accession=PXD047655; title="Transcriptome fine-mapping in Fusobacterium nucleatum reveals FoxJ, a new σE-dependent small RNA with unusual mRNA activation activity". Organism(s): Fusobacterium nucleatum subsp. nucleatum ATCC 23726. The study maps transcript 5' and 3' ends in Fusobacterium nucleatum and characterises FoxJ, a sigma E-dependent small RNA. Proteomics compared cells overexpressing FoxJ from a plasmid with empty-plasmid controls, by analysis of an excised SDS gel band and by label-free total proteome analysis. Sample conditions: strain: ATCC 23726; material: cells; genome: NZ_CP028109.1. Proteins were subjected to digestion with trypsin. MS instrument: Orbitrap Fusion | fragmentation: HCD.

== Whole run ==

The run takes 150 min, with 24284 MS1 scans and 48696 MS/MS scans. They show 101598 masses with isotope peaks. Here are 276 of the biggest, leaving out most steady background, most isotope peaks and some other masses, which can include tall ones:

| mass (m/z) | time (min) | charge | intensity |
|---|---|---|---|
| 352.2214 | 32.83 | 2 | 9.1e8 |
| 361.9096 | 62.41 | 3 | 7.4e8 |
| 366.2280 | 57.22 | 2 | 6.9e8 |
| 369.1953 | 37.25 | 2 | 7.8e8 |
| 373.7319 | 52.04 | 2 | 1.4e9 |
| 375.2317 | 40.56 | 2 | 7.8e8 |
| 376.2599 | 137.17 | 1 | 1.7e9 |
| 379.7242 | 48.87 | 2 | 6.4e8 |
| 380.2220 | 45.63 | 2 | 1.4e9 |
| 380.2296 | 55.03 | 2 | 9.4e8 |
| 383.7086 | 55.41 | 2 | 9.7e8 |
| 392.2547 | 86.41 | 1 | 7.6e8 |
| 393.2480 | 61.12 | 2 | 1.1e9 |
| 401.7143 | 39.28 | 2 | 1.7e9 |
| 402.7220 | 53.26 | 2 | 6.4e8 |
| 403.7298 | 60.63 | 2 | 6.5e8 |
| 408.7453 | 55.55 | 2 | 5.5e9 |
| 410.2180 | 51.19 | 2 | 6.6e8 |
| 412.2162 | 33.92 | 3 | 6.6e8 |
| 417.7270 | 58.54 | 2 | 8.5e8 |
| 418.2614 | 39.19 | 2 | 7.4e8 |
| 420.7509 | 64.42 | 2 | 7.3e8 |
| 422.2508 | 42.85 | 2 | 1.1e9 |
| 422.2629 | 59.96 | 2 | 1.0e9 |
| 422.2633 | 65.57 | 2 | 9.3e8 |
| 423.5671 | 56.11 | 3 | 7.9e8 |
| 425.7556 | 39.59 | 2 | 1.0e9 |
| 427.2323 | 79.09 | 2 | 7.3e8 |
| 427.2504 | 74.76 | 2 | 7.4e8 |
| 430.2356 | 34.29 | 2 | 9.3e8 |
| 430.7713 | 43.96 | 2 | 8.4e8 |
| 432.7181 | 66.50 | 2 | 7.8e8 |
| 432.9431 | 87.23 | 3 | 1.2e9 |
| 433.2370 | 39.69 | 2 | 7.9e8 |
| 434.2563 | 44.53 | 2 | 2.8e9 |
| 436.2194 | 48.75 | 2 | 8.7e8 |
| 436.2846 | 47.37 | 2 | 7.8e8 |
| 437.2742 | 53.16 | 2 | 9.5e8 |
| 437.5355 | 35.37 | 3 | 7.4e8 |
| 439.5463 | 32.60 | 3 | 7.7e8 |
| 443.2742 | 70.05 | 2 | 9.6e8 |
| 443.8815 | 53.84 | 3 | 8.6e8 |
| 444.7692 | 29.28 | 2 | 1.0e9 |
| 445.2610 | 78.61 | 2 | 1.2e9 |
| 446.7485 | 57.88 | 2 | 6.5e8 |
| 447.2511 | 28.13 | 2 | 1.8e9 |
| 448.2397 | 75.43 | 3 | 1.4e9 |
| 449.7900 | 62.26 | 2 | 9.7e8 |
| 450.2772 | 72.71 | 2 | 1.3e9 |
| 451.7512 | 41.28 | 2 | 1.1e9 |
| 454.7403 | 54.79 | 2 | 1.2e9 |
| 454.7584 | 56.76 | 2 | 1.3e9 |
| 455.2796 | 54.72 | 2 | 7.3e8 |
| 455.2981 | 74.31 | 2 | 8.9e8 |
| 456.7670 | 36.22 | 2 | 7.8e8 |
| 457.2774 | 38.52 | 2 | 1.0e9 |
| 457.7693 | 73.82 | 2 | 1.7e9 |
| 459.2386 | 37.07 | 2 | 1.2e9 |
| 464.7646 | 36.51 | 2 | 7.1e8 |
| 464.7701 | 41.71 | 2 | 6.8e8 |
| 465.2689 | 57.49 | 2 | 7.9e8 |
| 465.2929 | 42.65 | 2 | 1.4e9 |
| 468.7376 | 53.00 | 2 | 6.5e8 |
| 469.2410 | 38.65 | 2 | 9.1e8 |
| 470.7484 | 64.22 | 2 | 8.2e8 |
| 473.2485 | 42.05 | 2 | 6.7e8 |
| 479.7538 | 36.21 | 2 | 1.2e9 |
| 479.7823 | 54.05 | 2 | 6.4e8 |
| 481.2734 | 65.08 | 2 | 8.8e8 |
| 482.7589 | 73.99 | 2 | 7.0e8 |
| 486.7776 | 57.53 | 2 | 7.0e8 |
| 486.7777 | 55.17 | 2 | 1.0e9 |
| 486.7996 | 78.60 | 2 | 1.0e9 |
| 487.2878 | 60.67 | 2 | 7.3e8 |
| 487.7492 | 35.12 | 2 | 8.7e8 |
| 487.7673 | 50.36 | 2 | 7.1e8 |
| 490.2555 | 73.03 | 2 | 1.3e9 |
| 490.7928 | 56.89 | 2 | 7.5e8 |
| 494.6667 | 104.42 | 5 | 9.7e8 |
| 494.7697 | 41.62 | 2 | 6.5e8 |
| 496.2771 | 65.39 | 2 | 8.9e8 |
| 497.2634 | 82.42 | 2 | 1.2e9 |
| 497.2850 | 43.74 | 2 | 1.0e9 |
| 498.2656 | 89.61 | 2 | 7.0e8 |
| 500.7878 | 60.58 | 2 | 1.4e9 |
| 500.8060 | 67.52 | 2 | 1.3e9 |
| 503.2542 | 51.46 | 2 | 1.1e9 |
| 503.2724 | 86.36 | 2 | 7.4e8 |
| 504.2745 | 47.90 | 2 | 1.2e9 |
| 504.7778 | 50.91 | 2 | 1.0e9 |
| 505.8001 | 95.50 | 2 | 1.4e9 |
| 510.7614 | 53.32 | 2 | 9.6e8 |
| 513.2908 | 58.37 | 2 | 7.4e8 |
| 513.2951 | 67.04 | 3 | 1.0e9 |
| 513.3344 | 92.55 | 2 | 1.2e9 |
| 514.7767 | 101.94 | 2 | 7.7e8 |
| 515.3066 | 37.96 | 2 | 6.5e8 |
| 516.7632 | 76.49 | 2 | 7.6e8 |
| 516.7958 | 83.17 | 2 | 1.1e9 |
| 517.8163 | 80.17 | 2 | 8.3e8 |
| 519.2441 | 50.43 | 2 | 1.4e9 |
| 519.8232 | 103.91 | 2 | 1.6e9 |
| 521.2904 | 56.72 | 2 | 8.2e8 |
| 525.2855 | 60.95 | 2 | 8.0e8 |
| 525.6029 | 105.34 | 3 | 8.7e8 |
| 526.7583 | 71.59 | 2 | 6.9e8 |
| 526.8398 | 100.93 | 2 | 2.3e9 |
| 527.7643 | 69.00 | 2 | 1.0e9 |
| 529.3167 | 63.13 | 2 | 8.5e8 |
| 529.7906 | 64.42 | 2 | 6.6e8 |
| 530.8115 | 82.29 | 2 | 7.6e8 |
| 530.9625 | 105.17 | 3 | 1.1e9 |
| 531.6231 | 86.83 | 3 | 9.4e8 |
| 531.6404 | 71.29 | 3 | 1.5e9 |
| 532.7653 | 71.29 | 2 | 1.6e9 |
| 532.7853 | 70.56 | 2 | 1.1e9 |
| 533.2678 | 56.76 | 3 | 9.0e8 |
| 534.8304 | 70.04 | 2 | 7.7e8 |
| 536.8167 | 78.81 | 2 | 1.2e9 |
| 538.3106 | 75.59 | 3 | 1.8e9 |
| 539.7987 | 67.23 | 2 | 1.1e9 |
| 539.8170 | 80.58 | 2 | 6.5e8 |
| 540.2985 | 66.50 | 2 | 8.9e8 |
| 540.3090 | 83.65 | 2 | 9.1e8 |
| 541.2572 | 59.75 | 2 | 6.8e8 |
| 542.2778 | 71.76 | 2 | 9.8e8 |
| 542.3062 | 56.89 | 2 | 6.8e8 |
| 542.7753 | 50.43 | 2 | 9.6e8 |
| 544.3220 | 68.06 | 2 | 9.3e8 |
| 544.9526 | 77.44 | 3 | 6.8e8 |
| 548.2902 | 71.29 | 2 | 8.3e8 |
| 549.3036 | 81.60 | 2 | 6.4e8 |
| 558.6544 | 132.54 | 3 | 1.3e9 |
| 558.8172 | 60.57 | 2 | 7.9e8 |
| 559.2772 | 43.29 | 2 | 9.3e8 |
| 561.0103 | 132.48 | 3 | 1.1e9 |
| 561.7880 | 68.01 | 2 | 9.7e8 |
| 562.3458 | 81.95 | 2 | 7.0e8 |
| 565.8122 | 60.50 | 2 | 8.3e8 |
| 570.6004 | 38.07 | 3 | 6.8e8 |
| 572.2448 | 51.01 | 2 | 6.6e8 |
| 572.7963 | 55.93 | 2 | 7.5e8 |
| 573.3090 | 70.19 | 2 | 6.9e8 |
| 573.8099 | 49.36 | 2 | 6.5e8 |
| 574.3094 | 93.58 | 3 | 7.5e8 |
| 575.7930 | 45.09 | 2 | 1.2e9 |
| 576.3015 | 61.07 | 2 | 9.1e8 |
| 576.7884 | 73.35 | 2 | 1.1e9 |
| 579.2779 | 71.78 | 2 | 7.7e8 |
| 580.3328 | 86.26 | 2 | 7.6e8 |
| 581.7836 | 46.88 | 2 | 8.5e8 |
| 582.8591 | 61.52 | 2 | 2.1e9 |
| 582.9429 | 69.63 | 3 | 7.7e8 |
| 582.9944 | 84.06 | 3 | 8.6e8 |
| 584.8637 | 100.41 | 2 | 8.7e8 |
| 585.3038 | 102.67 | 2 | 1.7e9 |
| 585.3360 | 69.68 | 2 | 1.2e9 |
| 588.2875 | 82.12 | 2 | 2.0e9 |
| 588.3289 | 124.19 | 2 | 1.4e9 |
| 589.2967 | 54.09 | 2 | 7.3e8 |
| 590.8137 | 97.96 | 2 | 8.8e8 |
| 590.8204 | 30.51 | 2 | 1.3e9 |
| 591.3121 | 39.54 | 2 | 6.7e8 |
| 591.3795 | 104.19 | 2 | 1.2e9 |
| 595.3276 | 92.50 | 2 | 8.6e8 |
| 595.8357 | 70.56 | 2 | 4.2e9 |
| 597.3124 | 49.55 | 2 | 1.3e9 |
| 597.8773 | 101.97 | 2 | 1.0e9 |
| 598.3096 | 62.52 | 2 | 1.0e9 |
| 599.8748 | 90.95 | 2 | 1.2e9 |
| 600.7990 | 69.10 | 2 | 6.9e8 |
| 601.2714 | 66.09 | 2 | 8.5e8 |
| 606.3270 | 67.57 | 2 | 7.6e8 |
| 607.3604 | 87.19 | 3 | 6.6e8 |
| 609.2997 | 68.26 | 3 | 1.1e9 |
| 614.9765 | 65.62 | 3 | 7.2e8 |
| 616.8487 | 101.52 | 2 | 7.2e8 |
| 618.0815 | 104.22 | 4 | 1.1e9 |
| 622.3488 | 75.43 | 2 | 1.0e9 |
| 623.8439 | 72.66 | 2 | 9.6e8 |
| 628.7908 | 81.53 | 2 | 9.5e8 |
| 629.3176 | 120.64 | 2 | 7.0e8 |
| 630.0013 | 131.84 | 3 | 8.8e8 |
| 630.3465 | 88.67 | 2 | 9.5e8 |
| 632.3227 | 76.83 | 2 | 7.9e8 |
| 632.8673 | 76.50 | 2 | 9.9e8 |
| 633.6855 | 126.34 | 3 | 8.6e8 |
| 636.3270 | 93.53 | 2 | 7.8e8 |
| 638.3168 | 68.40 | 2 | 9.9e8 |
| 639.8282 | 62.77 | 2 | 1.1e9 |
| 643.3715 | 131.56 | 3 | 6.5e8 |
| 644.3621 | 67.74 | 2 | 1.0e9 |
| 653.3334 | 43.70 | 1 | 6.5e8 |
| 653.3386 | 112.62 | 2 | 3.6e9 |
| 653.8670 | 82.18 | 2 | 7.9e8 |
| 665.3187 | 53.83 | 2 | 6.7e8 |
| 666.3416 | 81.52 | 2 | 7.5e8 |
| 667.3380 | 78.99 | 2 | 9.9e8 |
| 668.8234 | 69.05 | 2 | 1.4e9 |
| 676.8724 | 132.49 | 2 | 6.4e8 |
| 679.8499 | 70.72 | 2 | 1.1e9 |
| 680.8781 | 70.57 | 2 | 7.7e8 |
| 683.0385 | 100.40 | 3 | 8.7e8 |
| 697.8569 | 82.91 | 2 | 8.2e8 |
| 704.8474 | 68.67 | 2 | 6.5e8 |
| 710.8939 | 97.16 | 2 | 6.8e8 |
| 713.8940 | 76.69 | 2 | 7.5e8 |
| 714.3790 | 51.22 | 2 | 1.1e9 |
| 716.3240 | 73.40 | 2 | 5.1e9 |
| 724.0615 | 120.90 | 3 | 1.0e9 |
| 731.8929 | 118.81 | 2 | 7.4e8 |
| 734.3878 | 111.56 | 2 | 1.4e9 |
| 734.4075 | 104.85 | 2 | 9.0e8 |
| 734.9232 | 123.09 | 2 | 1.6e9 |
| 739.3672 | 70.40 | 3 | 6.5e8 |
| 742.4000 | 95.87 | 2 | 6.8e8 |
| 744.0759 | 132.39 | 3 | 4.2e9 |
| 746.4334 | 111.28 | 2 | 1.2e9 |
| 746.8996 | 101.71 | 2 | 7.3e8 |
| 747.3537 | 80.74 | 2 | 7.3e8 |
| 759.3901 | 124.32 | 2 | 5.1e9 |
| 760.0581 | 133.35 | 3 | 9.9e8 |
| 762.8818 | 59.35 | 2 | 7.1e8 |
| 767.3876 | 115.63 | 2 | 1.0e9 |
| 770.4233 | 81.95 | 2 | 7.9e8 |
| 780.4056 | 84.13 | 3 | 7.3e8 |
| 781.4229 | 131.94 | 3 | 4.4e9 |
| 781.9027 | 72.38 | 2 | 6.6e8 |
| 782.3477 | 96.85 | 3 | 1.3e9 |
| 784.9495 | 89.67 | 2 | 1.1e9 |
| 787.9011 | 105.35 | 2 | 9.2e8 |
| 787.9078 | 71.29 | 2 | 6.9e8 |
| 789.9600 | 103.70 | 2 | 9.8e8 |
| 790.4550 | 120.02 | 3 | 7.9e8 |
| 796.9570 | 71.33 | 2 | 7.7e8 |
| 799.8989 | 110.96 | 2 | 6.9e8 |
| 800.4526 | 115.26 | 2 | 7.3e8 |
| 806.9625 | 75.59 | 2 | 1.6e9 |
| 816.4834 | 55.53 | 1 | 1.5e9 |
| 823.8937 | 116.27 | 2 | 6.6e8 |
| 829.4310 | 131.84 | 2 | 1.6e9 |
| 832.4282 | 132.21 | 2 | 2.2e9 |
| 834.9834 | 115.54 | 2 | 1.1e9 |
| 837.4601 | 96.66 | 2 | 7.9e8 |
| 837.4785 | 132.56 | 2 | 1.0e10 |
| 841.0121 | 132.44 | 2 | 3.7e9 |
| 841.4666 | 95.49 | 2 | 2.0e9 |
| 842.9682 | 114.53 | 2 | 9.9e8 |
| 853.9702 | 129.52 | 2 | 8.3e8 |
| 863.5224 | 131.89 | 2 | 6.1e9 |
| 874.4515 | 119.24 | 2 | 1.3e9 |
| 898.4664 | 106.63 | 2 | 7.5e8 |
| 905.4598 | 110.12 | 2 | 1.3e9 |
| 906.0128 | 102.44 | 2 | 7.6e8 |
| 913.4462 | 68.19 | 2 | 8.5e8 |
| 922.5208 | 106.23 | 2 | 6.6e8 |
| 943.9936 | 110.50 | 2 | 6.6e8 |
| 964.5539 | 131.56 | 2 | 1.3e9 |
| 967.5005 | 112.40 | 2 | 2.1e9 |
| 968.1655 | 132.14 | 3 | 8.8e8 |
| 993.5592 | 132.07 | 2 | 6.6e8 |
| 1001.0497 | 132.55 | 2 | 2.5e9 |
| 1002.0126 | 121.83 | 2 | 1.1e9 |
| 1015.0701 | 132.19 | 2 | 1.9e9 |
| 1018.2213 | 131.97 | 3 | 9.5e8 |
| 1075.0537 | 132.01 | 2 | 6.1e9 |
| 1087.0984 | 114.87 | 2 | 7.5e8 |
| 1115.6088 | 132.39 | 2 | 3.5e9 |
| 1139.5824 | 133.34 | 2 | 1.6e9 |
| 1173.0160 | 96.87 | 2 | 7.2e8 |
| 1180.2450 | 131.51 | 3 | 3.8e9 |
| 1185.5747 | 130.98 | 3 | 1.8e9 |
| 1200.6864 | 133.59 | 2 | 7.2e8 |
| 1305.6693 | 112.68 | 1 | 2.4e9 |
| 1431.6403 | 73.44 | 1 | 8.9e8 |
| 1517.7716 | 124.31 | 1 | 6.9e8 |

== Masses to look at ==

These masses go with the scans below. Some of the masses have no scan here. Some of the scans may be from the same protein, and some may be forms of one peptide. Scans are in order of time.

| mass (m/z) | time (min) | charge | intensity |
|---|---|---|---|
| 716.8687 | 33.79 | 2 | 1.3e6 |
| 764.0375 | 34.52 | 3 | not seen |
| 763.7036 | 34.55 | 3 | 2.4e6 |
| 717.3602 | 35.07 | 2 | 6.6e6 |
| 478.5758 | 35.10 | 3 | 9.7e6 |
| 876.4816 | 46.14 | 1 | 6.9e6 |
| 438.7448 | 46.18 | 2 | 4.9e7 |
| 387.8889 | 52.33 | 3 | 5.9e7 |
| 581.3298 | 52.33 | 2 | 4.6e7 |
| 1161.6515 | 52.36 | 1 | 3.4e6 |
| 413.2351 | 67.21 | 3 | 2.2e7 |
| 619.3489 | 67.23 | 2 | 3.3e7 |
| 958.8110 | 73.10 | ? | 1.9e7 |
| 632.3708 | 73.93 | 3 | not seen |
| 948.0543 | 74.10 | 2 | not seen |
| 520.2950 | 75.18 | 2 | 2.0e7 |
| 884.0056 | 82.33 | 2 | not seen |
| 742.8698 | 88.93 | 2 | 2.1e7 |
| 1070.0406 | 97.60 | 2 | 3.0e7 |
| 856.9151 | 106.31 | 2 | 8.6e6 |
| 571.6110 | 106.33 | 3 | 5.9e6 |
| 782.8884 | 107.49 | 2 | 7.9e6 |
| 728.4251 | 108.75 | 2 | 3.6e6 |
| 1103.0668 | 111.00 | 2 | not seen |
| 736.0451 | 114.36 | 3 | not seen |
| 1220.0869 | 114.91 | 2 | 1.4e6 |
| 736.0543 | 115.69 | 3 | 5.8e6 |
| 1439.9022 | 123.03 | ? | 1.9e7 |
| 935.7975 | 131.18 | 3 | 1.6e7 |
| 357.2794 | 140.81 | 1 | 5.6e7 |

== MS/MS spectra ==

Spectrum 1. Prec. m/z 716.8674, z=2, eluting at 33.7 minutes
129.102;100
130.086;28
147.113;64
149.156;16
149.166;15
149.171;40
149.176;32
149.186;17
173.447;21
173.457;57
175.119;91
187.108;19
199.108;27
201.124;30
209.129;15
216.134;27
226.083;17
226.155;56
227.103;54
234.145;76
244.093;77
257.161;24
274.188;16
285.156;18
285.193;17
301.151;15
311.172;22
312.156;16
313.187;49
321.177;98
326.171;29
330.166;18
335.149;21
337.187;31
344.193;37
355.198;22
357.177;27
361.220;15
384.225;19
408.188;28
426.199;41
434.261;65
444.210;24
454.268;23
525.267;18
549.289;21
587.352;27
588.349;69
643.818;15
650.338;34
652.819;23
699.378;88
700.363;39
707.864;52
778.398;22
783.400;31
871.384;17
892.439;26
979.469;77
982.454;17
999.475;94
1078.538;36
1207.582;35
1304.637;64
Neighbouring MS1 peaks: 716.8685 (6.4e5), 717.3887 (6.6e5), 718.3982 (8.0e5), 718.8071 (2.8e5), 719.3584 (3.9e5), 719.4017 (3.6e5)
What it could be:
- KPEVSNGATDISSK (confidence 99%)
Assignments:
mz,ion
129.102,y1-H2O
130.086,y1-NH3
147.113,y1
187.108,int VS
199.108,int PE-CO
201.124,int IS
209.129,b2-NH3
216.134,y2-H2O
226.155,b2
227.103,int PE
234.145,y2
301.151,int VSN
312.156,int TDI-H2O
321.177,y3
326.171,int PEV
330.166,int TDI
337.187,b3-H2O
355.198,b3
434.261,y4
454.268,b4
549.289,y5
643.818,b13++
650.338,y6
652.819,y13++
707.864,parent-H2O++
778.398,y8
783.400,b8
892.439,y9
979.469,y10
982.454,b10-NH3
999.475,b10
1078.538,y11
1207.582,y12
1304.637,y13

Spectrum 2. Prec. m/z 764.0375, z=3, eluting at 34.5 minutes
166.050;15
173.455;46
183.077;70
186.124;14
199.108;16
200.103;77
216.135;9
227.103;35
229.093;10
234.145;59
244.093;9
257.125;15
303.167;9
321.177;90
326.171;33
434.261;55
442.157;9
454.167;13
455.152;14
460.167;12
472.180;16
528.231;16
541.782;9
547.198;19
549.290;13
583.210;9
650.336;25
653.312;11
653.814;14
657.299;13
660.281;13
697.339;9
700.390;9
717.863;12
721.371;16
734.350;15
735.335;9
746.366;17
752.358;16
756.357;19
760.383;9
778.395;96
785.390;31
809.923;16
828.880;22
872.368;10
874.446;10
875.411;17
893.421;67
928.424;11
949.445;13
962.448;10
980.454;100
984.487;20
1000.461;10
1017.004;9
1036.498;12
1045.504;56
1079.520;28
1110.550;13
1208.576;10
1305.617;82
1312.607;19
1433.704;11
What it could be:
- AQGGNNEGKKPEVSN(+0.98)GATDISSK at M+1 (confidence 90%)
Assignments:
mz,ion
183.077,b2-NH3
186.124,int GK
199.108,int PE-CO
200.103,b2
216.135,y2-H2O
227.103,int PE
229.093,int NN
234.145,y2
244.093,int NE
257.125,b3
303.167,y3-H2O
321.177,y3
326.171,int PEV
434.261,y4
528.231,int PEVSN(+0.98)
549.290,y5
650.336,y6
653.312,y13++
653.814,y13++ M+1
697.339,y21+++
721.371,y7
756.357,b15++
760.383,y8-H2O
778.395,y8
809.923,y16++
874.446,y17++
875.411,y9-H2O
893.421,y9
928.424,b19++
962.448,y10-H2O
980.454,y10
984.487,b10
1036.498,y21-H2O++
1045.504,y21++
1079.520,y11
1305.617,y13
1433.704,y14

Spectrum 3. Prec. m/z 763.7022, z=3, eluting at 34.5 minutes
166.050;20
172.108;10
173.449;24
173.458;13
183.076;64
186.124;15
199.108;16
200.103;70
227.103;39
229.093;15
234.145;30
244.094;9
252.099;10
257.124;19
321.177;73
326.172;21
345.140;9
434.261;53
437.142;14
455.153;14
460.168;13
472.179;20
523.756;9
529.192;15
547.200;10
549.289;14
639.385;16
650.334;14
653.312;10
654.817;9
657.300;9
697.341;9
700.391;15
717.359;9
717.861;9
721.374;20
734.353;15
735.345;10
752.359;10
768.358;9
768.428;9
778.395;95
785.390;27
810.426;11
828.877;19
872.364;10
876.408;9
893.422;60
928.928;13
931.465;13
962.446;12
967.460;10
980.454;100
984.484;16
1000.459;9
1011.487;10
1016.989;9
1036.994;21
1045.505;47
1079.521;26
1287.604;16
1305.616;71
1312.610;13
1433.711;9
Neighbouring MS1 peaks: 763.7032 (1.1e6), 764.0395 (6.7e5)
Compared with scan 1, the neutral mass is about 856.36 Da heavier. Shared peaks include scan 1's y2, y3, y4, y5, y6 and y8.
What it could be:
- AQGGNNEGKKPEVSN(+0.98)GATDISSK (confidence 99%)
Assignments:
mz,ion
172.108,a2
183.076,b2-NH3
186.124,int GK
199.108,int PE-CO
200.103,b2
227.103,int PE
229.093,int NN
234.145,y2
244.094,int NE
257.124,b3
321.177,y3
326.172,int PEV
345.140,int N(+0.98)GAT
434.261,y4
549.289,y5
650.334,y6
653.312,y13++
697.341,y21+++
717.359,y14++
717.861,y14++ M+1
721.374,y7
778.395,y8
893.422,y9
931.465,y18++
962.446,y10-H2O
967.460,b10-NH3
980.454,y10
984.484,b10
1016.989,y20++
1036.994,y21-NH3++
1045.505,y21++
1079.521,y11
1287.604,y13-H2O
1305.616,y13
1433.711,y14

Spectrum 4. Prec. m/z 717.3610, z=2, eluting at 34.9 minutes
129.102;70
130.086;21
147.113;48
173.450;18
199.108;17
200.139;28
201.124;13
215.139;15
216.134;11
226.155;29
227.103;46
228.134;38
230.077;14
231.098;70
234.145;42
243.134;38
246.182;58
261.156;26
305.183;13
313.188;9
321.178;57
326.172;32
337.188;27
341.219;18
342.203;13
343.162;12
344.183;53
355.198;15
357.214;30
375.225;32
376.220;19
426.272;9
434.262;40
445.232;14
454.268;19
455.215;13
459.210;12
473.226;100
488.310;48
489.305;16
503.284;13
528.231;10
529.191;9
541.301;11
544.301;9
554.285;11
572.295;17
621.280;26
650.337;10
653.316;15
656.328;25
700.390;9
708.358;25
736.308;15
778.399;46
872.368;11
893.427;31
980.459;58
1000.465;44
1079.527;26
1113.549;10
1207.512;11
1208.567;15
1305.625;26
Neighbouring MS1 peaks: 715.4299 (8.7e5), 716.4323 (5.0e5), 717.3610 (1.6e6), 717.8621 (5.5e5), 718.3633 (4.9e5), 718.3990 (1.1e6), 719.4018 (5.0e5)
Relative to scan 1, this peptide measures about 0.99 Da heavier. Shared peaks include scan 1's b3, b4, y1, y2, y3, y4, y6 and y8. Moved by the same mass: scan 1's b10 to 1000.465, y9 to 893.427, y10 to 980.459, y11 to 1079.527, y12 to 1208.567.
What it could be:
- KPEVSN(+0.98)GATDISSK (confidence 99%)
Assignments:
mz,ion
129.102,y1-H2O
130.086,y1-NH3
147.113,y1
216.134,y2-H2O
226.155,b2
234.145,y2
321.178,y3
326.172,int PEV
337.188,b3-H2O
355.198,b3
426.272,a4
434.262,y4
454.268,b4
528.231,int PEVSN(+0.98)
541.301,b5
650.337,y6
653.316,y13++
656.328,b6
708.358,parent-H2O++
778.399,y8
893.427,y9
980.459,y10
1000.465,b10
1079.527,y11
1113.549,b11
1208.567,y12
1305.625,y13

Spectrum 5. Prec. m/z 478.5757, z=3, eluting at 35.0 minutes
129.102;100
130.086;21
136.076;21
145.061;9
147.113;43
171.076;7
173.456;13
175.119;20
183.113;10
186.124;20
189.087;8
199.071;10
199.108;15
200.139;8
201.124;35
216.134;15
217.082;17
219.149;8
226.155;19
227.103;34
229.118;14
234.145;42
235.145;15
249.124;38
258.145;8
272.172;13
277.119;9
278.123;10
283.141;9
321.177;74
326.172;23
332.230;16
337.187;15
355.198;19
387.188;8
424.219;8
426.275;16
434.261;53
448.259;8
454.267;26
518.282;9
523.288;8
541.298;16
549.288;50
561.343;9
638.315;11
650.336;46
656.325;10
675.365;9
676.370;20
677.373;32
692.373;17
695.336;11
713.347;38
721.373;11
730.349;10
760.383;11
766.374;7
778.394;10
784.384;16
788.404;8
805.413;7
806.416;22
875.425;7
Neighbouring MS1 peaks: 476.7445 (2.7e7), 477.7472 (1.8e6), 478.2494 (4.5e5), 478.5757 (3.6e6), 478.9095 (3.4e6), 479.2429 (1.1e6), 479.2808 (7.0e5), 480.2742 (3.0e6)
The same neutral mass as scan 4, at another charge and at about the same time. The peaks in common include scan 4's b5, b6, y1, y2, y3, y4, y6 and y8.
What it could be:
- KPEVSN(+0.98)GATDISSK (confidence 99%)
Assignments:
mz,ion
129.102,y1-H2O
130.086,y1-NH3
147.113,y1
183.113,int IS-H2O
189.087,int TD-CO
199.071,int TD-H2O
199.108,int PE-CO
201.124,int IS
216.134,y2-H2O
217.082,int TD
226.155,b2
227.103,int PE
229.118,int EV
234.145,y2
321.177,y3
326.172,int PEV
337.187,b3-H2O
355.198,b3
434.261,y4
454.267,b4
523.288,b5-H2O
541.298,b5
549.288,y5
638.315,b6-H2O
650.336,y6
656.325,b6
695.336,b7-H2O
713.347,b7
721.373,y7
760.383,y8-H2O
766.374,b8-H2O
778.394,y8
784.384,b8

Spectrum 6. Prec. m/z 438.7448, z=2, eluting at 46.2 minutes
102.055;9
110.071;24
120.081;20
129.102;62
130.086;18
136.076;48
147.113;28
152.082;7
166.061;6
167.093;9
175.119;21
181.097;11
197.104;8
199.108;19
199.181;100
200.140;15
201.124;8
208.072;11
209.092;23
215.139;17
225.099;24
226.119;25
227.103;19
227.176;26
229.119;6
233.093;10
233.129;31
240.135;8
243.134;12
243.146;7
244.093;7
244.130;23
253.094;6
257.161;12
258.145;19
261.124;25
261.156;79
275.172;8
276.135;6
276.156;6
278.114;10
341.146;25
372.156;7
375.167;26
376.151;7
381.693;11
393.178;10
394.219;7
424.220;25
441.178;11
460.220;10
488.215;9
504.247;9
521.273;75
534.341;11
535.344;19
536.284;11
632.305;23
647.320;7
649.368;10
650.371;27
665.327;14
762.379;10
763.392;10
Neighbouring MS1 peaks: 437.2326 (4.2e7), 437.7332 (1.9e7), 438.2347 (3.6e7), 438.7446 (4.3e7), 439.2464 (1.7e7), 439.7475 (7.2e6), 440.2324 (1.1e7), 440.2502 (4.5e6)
What it could be:
- ILEPYNK (confidence 85%)
- IIEPYNK (confidence 15%)
Assignments (best match):
mz,ion
102.055,imm(E)
129.102,y1-H2O
130.086,y1-NH3
136.076,imm(Y)
147.113,y1
199.181,a2
227.176,b2
243.146,y2-H2O
244.130,y2-NH3
261.156,y2
375.167,int PYN
424.220,y3
504.247,y4-NH3
521.273,y4
632.305,y5-H2O

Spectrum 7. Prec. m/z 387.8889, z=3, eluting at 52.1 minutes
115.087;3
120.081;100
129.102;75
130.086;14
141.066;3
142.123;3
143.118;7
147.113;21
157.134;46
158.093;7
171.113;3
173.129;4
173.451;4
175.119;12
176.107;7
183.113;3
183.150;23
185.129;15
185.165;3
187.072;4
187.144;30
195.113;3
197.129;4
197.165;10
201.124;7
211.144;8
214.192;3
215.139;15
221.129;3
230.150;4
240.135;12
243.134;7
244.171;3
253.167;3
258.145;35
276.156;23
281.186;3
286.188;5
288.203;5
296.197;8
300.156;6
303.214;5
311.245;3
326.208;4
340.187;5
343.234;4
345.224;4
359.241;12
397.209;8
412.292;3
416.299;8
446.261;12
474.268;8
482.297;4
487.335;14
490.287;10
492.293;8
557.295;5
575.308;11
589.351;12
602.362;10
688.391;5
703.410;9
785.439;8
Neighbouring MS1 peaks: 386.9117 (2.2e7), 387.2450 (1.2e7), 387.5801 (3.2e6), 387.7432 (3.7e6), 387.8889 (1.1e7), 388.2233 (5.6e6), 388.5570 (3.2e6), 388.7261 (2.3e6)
What it could be:
- FTKPIEGLEK (confidence 99%)
Assignments:
mz,ion
120.081,imm(F)
129.102,y1-H2O
130.086,y1-NH3
147.113,y1
221.129,a2
258.145,y2-H2O
276.156,y2
300.156,int IEG
340.187,int PIE
397.209,int PIEG
446.261,y4
474.268,b4
557.295,y5-H2O
575.308,y5
688.391,y6
785.439,y7
Apparently also in the isolation window: KITLTDAIRK [z=3] - y2 303.214, b3 343.234, y3 416.299, y4 487.335, y5 602.362, y6 703.410

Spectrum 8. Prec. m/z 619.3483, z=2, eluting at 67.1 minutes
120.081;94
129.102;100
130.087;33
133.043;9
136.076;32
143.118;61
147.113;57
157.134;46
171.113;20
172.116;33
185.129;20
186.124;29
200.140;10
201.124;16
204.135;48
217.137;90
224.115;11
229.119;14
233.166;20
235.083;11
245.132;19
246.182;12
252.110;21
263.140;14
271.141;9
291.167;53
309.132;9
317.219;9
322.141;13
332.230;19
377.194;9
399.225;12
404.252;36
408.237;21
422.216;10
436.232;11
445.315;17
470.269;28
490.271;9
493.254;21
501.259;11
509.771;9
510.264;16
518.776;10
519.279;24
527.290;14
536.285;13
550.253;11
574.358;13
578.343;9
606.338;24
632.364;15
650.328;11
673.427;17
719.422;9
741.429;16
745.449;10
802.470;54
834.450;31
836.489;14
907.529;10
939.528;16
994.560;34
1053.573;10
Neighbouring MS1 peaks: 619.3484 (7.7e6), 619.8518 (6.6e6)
What it could be:
- AINHGLIDLSGK (confidence 99%)
Assignments:
mz,ion
129.102,y1-H2O
130.087,y1-NH3
147.113,y1
157.134,a2
185.129,b2
186.124,y2-H2O
204.135,y2
291.167,y3
309.132,int NHG
399.225,int GLID
404.252,y4
408.237,a4
422.216,int INHG
436.232,b4
470.269,y9++
493.254,b5
518.776,y10-NH3++
519.279,y5
527.290,y10++
578.343,a6
606.338,b6
632.364,y6
719.422,b7
745.449,y7
802.470,y8
834.450,b8
939.528,y9
1053.573,y10

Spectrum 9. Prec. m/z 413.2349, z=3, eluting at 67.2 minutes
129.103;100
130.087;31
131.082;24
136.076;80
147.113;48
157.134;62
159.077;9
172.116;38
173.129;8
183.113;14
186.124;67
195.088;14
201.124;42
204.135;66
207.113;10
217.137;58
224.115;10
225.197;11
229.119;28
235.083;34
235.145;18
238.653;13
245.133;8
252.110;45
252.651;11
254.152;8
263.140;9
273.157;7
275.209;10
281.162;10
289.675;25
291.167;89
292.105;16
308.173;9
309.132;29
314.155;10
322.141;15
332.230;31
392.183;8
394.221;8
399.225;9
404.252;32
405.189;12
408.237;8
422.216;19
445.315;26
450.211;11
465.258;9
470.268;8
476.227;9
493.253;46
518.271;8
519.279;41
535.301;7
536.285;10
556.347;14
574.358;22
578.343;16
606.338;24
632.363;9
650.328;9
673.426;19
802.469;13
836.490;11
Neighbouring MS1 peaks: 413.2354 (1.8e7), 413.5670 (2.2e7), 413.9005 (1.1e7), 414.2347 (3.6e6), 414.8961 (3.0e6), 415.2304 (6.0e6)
The same neutral mass as scan 8, in a different charge state and at about the same time. Recurring here: scan 8's y1, y2, y3, y4, y5, y6, y8 and y9++.
What it could be:
- AINHGLIDLSGK (confidence 99%)
Assignments:
mz,ion
129.103,y1-H2O
130.087,y1-NH3
147.113,y1
157.134,a2
186.124,y2-H2O
204.135,y2
273.157,y3-H2O
281.162,b3-H2O
291.167,y3
308.173,y6-NH3++
309.132,int NHG
399.225,int GLID
404.252,y4
422.216,int INHG
465.258,a5
470.268,y9++
476.227,b5-NH3
493.253,b5
519.279,y5
578.343,a6
606.338,b6
632.363,y6
802.469,y8
Apparently also in the isolation window: MLSAYVEIGKK [z=3] - b2 245.133, y2 275.209, y3 332.230, y4 445.315, y5 574.358, y6 673.426, y7 836.490

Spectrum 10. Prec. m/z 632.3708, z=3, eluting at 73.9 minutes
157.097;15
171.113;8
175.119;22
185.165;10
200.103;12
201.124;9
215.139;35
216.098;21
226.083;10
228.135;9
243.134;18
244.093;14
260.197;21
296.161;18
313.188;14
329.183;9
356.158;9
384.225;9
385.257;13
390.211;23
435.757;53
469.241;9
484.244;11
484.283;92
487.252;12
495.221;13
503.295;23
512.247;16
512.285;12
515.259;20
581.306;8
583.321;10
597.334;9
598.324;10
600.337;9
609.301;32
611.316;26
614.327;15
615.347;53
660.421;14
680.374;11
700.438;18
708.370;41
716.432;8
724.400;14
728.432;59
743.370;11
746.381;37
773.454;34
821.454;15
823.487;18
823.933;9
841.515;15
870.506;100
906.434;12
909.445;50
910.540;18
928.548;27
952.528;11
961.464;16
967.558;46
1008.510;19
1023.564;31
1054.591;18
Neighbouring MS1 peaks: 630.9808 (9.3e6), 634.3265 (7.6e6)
What it could be:
- KLGTSQILSPPGATNAVIK (confidence 90%)
Assignments:
mz,ion
171.113,int LG
201.124,int LS
216.098,int SQ
260.197,y2
329.183,int SQI
435.757,y9++
484.283,y10++
512.247,int PGATNA
597.334,b6-H2O
598.324,b6-NH3
615.347,b6
700.438,a7
716.432,y7
724.400,b15-H2O++
728.432,b7
773.454,y8
841.515,b8
870.506,y9
910.540,b9-H2O
928.548,b9
967.558,y10
1054.591,y11
Apparently also in the isolation window: QALAQNEQVYNELSQR [z=3] - y1 175.119, b2 200.103, b3 313.188, b4 384.225, y3 390.211, y4 503.295, b5 512.285, y6 746.381, y7 909.445, y8 1008.510

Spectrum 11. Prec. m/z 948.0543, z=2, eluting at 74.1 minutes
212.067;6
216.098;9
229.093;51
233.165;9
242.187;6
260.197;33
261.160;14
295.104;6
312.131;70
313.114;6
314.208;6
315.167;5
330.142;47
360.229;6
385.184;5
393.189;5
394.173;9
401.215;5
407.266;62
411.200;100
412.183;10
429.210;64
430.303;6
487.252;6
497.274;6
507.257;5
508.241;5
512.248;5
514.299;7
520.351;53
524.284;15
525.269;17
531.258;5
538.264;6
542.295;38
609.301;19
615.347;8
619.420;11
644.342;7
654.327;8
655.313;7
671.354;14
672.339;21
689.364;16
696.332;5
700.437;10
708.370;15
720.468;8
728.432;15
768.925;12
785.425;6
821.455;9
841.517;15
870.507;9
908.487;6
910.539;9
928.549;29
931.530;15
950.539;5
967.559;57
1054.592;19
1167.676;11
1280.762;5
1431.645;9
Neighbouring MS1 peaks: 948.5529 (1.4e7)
Same neutral mass as scan 10, at another charge and at about the same time. Recurring here: scan 10's b6, b7, b8, b9, y2, y9, y10 and y11.
What it could be:
- KLGTSQILSPPGATNAVIK (confidence 99%)
Assignments:
mz,ion
242.187,b2
260.197,y2
314.208,int ILS
430.303,y4
512.248,int PGATNA
538.264,int PPGATN
615.347,b6
700.437,a7
728.432,b7
768.925,b16++
841.517,b8
870.507,y9
910.539,b9-H2O
928.549,b9
950.539,y10-NH3
967.559,y10
1054.592,y11
1167.676,y12
1280.762,y13

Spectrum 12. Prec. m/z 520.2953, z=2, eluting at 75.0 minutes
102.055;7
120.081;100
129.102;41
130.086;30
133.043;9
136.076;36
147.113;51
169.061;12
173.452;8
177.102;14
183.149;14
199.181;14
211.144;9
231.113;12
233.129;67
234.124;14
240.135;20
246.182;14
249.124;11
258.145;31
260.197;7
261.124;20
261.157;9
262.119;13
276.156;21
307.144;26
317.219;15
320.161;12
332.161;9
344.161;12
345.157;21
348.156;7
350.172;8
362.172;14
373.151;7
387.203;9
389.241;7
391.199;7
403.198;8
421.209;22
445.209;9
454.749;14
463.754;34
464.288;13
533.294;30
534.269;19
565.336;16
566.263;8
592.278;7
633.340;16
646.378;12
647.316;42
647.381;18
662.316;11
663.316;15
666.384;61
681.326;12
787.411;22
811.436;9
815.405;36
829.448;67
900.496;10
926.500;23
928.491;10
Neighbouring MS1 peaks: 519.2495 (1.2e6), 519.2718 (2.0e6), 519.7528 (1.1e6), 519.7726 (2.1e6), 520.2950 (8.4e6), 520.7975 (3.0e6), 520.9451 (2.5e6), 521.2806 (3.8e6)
What it could be:
- IPYTTFAVK (confidence 99%)
Assignments:
mz,ion
120.081,imm(F)
129.102,y1-H2O
130.086,y1-NH3
136.076,imm(Y)
147.113,y1
183.149,a2
211.144,b2
246.182,y2
317.219,y3
320.161,int TFA
332.161,int TTF-H2O
344.161,int PYT-H2O
350.172,int TTF
362.172,int PYT
421.209,int TTFA
454.749,y8-H2O++
463.754,y8++
464.288,y4
565.336,y5
666.384,y6
681.326,int PYTTFA
811.436,y7-H2O
829.448,y7
926.500,y8
Apparently also in the isolation window: LFRDDPAIVGGLC(+57.02)K [z=3] - y2 307.144, y5 534.269, y6 633.340, b5 647.316, b7 815.405, b8 928.491

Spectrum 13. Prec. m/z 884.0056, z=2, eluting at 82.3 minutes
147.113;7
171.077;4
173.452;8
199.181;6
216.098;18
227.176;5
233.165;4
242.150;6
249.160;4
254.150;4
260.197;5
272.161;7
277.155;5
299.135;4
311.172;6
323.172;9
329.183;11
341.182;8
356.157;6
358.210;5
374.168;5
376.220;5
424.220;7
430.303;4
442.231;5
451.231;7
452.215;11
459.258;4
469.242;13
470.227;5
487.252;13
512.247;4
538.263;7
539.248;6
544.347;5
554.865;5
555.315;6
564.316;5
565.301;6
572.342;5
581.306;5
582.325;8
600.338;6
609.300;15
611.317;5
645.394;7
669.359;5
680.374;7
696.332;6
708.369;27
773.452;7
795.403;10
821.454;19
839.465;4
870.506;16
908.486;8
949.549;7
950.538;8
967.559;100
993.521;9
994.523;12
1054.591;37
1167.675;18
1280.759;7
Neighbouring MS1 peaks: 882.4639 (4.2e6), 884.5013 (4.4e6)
Compared with scan 10, this peptide measures about 128.09 Da lighter. Recurring here: scan 10's y2, y8, y9, y10 and y11. Shifted by that mass: that scan's b6 to 487.252 (b5 here), b7 to 600.338 (b6 here).
What it could be:
- LGTSQILSPPGATNAVIK (confidence 99%)
Assignments:
mz,ion
147.113,y1
199.181,int IL-CO
216.098,int SQ
227.176,int IL
242.150,int QI
254.150,b3-H2O
260.197,y2
272.161,b3
311.172,int SQI-H2O
323.172,int PPGA
329.183,int SQI
341.182,b4-H2O
374.168,int GTSQ
424.220,int PPGAT
430.303,y4
459.258,a5
469.242,b5-H2O
470.227,b5-NH3
487.252,b5
512.247,int PGATNA
538.263,int PPGATN
544.347,y5
572.342,a6
582.325,b6-H2O
600.338,b6
645.394,y6
773.452,y8
870.506,y9
949.549,y10-H2O
950.538,y10-NH3
967.559,y10
1054.591,y11
1167.675,y12
1280.759,y13

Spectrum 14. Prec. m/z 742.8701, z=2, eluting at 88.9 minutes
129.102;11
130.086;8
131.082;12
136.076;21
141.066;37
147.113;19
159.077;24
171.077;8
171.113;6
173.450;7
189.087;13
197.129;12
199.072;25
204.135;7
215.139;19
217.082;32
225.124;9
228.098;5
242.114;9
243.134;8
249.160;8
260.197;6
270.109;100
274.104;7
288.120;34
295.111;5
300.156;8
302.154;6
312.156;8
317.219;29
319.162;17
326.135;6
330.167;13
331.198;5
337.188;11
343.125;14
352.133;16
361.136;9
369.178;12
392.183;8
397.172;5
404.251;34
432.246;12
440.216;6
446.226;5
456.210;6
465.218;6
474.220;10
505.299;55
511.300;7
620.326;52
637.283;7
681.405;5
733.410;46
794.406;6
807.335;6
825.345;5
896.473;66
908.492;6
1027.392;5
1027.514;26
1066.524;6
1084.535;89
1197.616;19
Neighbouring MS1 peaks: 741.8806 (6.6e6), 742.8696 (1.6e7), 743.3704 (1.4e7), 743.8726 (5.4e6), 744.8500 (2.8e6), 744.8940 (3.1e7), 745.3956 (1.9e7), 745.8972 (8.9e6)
What it could be:
- ASELGMYIDTSGIK (confidence 99%)
Assignments:
mz,ion
129.102,y1-H2O
130.086,y1-NH3
131.082,a2
136.076,imm(Y)
141.066,b2-H2O
147.113,y1
159.077,b2
171.077,int TS-H2O
171.113,int LG
189.087,int TS
199.072,int SE-H2O
215.139,int EL-CO
217.082,int SE
225.124,int EL-H2O
243.134,int EL
260.197,y2
270.109,b3-H2O
288.120,b3
295.111,int MY
300.156,int ELG
302.154,int LGM
312.156,int SEL-H2O
317.219,y3
330.167,int SEL
352.133,int GMY
361.136,int DTSG
392.183,int YID
404.251,y4
440.216,b5-H2O
465.218,int LGMY
505.299,y5
620.326,y6
733.410,y7
896.473,y8
1027.514,y9
1066.524,y10-H2O
1084.535,y10
1197.616,y11

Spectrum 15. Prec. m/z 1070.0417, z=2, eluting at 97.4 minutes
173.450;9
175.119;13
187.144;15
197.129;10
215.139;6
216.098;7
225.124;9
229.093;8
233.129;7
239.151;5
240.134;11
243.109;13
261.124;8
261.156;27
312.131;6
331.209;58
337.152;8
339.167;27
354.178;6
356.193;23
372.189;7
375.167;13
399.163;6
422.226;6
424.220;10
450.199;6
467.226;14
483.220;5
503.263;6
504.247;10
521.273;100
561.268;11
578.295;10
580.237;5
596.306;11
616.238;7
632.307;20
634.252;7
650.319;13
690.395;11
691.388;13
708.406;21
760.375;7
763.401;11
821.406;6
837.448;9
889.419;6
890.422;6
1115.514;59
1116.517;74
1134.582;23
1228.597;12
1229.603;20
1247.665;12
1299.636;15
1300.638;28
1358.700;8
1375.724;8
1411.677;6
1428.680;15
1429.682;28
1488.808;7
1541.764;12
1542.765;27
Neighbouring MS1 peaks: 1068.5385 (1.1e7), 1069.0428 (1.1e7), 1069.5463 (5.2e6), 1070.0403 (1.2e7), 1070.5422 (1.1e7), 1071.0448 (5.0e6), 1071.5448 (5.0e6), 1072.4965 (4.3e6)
Compared with scan 6, this peptide measures about 1262.59 Da heavier. The peaks in common include scan 6's y2, y3 and y4.
What it could be:
- YSNNTAIQIGSNILEPYNK (confidence 99%)
Assignments:
mz,ion
261.156,y2
337.152,a3
372.189,int IGSN
375.167,int PYN
424.220,y3
503.263,y4-H2O
504.247,y4-NH3
521.273,y4
580.237,b5
632.307,y5-H2O
634.252,b6-NH3
650.319,y5
763.401,y6
1134.582,y10
1247.665,y11
1358.700,y12-NH3
1375.724,y12
1488.808,y13

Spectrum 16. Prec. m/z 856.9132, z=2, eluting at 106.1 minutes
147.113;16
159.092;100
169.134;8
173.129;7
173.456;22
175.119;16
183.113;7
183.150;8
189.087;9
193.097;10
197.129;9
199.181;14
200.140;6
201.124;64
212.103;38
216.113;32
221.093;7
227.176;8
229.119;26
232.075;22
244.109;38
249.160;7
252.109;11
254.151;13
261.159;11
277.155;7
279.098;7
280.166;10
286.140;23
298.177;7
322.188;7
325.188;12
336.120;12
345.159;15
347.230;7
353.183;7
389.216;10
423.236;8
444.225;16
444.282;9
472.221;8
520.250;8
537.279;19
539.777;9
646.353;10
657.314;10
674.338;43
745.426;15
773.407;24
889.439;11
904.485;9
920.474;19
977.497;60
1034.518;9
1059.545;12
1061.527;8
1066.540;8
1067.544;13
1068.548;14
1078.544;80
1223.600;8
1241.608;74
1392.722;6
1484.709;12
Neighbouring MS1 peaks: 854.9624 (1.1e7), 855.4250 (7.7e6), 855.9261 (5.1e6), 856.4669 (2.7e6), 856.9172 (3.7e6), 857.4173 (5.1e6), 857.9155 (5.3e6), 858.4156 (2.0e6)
What it could be:
- DIGWYTGFVHNTFR (confidence 99%)
Assignments:
mz,ion
159.092,imm(W)
175.119,y1
201.124,a2
216.113,int GW-CO
229.119,b2
244.109,int GW
252.109,int HN
286.140,b3
322.188,y2
423.236,y3
444.225,a4
472.221,b4
520.250,y4-NH3
537.279,y4
539.777,y9++
657.314,y5-NH3
674.338,y5
773.407,y6
920.474,y7
977.497,y8
1061.527,y9-NH3
1078.544,y9
1223.600,y10-H2O
1241.608,y10
1484.709,y12
Apparently also in the isolation window: AC(+57.02)LFYGLGADGTVGANK [z=2] - y1 147.113, b2 232.075, b3 345.159, y4 389.216, y7 646.353, y10 889.439, y12 1059.545

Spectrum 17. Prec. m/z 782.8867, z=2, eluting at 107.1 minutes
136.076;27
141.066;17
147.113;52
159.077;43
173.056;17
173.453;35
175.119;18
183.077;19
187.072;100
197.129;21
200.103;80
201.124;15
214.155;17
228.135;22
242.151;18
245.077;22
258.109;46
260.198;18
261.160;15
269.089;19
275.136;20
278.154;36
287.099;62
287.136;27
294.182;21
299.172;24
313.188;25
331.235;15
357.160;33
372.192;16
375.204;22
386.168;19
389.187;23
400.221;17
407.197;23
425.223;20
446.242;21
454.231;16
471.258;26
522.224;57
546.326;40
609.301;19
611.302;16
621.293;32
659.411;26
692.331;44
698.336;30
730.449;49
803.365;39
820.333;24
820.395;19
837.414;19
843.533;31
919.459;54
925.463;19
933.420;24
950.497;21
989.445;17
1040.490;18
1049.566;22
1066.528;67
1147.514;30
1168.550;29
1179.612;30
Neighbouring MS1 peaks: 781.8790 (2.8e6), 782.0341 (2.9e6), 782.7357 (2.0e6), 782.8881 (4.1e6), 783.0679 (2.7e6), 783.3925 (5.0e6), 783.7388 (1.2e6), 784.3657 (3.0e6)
What it could be:
- GEAQLFVQAVDEMK (confidence 99%)
Assignments:
mz,ion
147.113,y1
159.077,a2
187.072,b2
258.109,b3
278.154,y2
299.172,int VQA
313.188,int AQL
375.204,int FVQ
386.168,b4
389.187,y3-H2O
407.197,y3
446.242,int FVQA
522.224,y4
621.293,y5
692.331,y6
803.365,y7-NH3
820.395,y7
919.459,y8
1066.528,y9
1179.612,y10

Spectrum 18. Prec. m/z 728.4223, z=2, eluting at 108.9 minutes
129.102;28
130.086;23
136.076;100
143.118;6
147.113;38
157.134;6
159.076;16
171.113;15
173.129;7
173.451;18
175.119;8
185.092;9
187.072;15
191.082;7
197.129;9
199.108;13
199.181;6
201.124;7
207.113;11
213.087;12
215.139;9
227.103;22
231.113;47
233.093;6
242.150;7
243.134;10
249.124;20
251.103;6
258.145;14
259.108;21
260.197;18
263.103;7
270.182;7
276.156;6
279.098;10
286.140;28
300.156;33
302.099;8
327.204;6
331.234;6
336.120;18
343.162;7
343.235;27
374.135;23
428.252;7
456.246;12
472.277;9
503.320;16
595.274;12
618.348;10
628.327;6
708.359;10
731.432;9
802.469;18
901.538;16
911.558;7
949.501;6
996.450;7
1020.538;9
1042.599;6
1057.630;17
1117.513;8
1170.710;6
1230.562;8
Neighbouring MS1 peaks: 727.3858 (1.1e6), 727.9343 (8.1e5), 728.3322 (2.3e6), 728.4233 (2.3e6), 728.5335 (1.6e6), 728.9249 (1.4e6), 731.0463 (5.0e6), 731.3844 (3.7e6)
What it could be:
- DGIIGVVALN(+0.98)GSVIK (confidence 99%)
Assignments:
mz,ion
129.102,y1-H2O
130.086,y1-NH3
147.113,y1
258.145,a3
260.197,y2
270.182,int IGV
286.140,b3
300.156,int ALN(+0.98)
327.204,int GVVA
428.252,a5
456.246,b5
503.320,y5
618.348,y6
731.432,y7
802.469,y8
901.538,y9
1057.630,y11
1170.710,y12

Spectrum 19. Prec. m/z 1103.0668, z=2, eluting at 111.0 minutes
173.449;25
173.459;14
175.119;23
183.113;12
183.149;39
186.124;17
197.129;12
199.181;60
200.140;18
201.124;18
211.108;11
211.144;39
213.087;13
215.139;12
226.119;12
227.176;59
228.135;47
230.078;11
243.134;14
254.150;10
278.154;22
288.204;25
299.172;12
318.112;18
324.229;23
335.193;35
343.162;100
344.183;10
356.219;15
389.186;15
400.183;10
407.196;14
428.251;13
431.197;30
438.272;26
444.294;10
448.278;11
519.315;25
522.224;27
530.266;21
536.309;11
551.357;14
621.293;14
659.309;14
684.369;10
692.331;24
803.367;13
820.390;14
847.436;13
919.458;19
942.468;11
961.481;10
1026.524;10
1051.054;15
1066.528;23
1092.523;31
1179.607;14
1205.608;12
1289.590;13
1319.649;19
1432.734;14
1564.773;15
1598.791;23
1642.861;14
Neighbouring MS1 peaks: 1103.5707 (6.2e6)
Compared with scan 17, the neutral mass is about 640.36 Da heavier. Shared peaks include scan 17's y3, y4, y5, y6, y7, y8, y9 and y10. Moved by the same mass: scan 17's b4 to 1026.524 (b10 here).
What it could be:
- LNDIGKGEAQLFVQAVDEMK (confidence 99%)
Assignments:
mz,ion
200.140,a2
211.108,b2-NH3
228.135,b2
278.154,y2
299.172,int VQA
343.162,b3
389.186,y3-H2O
400.183,int NDIG
407.196,y3
522.224,y4
621.293,y5
684.369,b13-H2O++
692.331,y6
803.367,y7-NH3
820.390,y7
919.458,y8
1026.524,b10
1066.528,y9
1179.607,y10
1564.773,y14

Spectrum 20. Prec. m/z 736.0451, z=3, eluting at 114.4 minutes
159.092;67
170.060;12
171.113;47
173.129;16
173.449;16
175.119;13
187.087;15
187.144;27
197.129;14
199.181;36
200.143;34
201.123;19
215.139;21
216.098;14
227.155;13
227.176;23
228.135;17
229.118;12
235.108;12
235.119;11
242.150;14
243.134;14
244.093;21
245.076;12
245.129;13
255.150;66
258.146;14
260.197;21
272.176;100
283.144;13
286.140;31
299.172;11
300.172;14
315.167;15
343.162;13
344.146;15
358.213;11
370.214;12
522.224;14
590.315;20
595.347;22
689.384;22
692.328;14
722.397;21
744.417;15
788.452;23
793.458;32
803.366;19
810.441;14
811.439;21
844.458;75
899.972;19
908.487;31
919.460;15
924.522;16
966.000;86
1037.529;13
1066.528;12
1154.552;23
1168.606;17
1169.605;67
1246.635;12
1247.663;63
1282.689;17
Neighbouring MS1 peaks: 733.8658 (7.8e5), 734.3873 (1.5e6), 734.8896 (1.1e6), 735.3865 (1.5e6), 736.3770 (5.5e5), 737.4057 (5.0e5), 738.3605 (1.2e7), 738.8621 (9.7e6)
What it could be:
- LNDIGKGEAQLFVQAVDEMK at M+1 (confidence 55%)
- LN(+0.98)DIGKGEAQLFVQAVDEMK (confidence 10%)
- none of these (confidence 35%)
Assignments (best match):
mz,ion
200.143,a2
228.135,b2
315.167,a3
343.162,b3
522.224,y4
590.315,y10++
692.328,y6
803.366,y7-NH3
899.972,b17++
919.460,y8
1037.529,y19-H2O++
1066.528,y9

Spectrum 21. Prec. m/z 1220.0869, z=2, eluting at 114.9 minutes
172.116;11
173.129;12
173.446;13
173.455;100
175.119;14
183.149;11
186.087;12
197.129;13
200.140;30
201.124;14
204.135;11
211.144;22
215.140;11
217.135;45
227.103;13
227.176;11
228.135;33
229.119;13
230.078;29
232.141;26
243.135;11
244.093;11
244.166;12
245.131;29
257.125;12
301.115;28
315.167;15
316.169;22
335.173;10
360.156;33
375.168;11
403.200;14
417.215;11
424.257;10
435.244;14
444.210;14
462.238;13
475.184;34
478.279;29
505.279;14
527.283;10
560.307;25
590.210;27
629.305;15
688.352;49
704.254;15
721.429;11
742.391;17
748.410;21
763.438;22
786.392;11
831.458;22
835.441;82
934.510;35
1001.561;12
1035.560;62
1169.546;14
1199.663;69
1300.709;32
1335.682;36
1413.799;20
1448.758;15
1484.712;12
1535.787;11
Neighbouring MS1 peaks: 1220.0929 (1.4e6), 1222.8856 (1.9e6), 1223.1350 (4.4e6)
What it could be:
- SIPFDDDNSLNWTVSGNVFVGR (confidence 99%)
Assignments:
mz,ion
173.129,a2
175.119,y1
201.124,b2
232.141,y2
315.167,int NSL
360.156,int PFD
475.184,int PFDD
478.279,y4
590.210,int PFDDD
704.254,int PFDDDN
748.410,y7
835.441,y8
934.510,y9
1035.560,y10
1335.682,y12
1448.758,y13
1535.787,y14

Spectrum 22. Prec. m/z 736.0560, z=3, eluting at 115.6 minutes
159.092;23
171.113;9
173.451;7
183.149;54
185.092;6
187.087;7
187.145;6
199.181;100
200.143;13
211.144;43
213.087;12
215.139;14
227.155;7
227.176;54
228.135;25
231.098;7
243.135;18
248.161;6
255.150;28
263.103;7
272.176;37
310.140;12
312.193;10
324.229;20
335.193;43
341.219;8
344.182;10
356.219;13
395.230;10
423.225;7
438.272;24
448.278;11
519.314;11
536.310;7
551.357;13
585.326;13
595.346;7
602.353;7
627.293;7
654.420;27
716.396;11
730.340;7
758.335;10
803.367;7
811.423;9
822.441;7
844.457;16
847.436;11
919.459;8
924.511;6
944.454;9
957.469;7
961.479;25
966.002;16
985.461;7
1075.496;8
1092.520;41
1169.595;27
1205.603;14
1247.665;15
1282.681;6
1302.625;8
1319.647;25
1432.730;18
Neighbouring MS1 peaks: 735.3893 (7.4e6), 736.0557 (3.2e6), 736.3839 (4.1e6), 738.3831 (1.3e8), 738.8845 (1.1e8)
What it could be:
- LNDIGKGEAQLFVQAVDEMK at M+1 (confidence 30%)
- none of these (confidence 70%)
Assignments:
mz,ion
200.143,a2
228.135,b2
803.367,y7-NH3
919.459,y8

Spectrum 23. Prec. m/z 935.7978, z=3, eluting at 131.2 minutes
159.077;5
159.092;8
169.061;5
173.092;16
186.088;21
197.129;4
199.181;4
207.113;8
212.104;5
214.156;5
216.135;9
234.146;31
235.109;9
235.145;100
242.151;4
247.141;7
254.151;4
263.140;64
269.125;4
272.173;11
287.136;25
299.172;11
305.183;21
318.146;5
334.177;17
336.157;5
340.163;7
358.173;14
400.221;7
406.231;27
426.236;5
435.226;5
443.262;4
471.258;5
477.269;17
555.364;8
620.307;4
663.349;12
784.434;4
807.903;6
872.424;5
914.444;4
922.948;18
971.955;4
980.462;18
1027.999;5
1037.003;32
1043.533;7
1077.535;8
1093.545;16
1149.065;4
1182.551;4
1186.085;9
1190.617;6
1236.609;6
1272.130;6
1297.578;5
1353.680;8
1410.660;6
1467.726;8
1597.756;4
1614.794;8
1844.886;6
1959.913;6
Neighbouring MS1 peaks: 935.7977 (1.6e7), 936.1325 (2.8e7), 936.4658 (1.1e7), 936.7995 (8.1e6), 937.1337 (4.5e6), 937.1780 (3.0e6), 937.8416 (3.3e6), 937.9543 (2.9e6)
What it could be:
- VYATGQILDTEFNYLREEWATASK (confidence 99%)
Assignments:
mz,ion
159.077,int TG
159.092,imm(W)
173.092,int AT
186.088,int GQ
207.113,int YA-CO
214.156,int QI-CO
216.135,y2-H2O
234.146,y2
235.109,int YA
235.145,a2
242.151,int QI
263.140,b2
269.125,int TGQ-H2O
287.136,int TGQ
299.172,int GQI
305.183,y3
318.146,int YAT-H2O
334.177,b3
336.157,int YAT
358.173,int ATGQ
400.221,int TGQI
406.231,y4
435.226,b4
477.269,y5
620.307,b6
663.349,y6
807.903,y13++
872.424,y14++
922.948,y15++
971.955,y16-NH3++
980.462,y16++
1027.999,y17-H2O++
1037.003,y17++
1077.535,y9
1093.545,y18++
1149.065,y19-NH3++
1186.085,y20++
1190.617,y10
1236.609,y21++
1272.130,y22++
1353.680,y11
1467.726,y12
1597.756,b14-H2O
1614.794,y13
1844.886,y15
1959.913,y16

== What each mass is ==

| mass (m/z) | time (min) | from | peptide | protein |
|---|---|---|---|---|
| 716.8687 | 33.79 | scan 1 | KPEVSNGATDISSK | Autotransporter beta-domain protein (D5RBW2) |
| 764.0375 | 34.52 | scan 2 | AQGGNNEGKKPEVSN(+0.98)GATDISSK at M+1 | Autotransporter beta-domain protein (D5RBW2) |
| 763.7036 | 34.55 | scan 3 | AQGGNNEGKKPEVSN(+0.98)GATDISSK | Autotransporter beta-domain protein (D5RBW2) |
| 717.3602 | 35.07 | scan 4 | KPEVSN(+0.98)GATDISSK | Autotransporter beta-domain protein (D5RBW2) |
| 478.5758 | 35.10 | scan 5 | KPEVSN(+0.98)GATDISSK | Autotransporter beta-domain protein (D5RBW2) |
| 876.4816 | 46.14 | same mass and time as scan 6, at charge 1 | ILEPYNK | Autotransporter beta-domain protein (D5RBW2) |
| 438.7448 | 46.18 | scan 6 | ILEPYNK | Autotransporter beta-domain protein (D5RBW2) |
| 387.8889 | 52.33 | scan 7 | FTKPIEGLEK | Autotransporter beta-domain protein (D5RBW2) |
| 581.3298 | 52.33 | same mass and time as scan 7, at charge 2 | FTKPIEGLEK | Autotransporter beta-domain protein (D5RBW2) |
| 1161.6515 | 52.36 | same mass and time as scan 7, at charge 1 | FTKPIEGLEK | Autotransporter beta-domain protein (D5RBW2) |
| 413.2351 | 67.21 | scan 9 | AINHGLIDLSGK | Autotransporter beta-domain protein (D5RBW2) |
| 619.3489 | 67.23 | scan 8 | AINHGLIDLSGK | Autotransporter beta-domain protein (D5RBW2) |
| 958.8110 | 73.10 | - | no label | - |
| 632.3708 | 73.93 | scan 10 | KLGTSQILSPPGATNAVIK | Autotransporter beta-domain protein (D5RBW2) |
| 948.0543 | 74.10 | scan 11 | KLGTSQILSPPGATNAVIK | Autotransporter beta-domain protein (D5RBW2) |
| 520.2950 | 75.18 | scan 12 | IPYTTFAVK | Autotransporter beta-domain protein (D5RBW2) |
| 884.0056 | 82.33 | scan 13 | LGTSQILSPPGATNAVIK | Autotransporter beta-domain protein (D5RBW2) |
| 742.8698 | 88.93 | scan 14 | ASELGMYIDTSGIK | Autotransporter beta-domain protein (D5RBW2) |
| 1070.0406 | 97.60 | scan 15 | YSNNTAIQIGSNILEPYNK | Autotransporter beta-domain protein (D5RBW2) |
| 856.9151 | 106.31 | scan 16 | DIGWYTGFVHNTFR | Autotransporter beta-domain protein (D5RBW2) |
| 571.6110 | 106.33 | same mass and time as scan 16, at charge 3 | DIGWYTGFVHNTFR | Autotransporter beta-domain protein (D5RBW2) |
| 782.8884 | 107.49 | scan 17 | GEAQLFVQAVDEMK | Autotransporter beta-domain protein (D5RBW2) |
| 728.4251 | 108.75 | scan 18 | DGIIGVVALN(+0.98)GSVIK | Autotransporter beta-domain protein (D5RBW2) |
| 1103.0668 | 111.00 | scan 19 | LNDIGKGEAQLFVQAVDEMK | Autotransporter beta-domain protein (D5RBW2) |
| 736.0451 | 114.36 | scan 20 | LNDIGKGEAQLFVQAVDEMK at M+1 (uncertain) | Autotransporter beta-domain protein (D5RBW2), if the peptide is right |
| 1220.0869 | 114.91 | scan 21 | SIPFDDDNSLNWTVSGNVFVGR | Autotransporter beta-domain protein (D5RBW2) |
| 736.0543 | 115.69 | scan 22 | LNDIGKGEAQLFVQAVDEMK at M+1 (only a guess) | Autotransporter beta-domain protein (D5RBW2), if the peptide is right |
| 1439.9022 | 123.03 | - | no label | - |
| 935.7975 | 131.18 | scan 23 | VYATGQILDTEFNYLREEWATASK | Autotransporter beta-domain protein (D5RBW2) |
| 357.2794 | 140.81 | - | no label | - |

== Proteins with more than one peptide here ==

- Scans 1, 2, 3, 4, 5, 6, 7, 8, 9, 10, 11, 12, 13, 14, 15, 16, 17, 18, 19, 21 and 23: 16 peptides of Autotransporter beta-domain protein (HMPREF0397_0697, D5RBW2). These scans cover residues 1574-1585, 1613-1627, 1645-1667, 1675-1693, 1737-1760, 1778-1796, 1840-1848, 1880-1899, 1910-1933, 1978-1991 and 2012-2033 of its 2214 residues. Scans 20 and 22 may belong here too.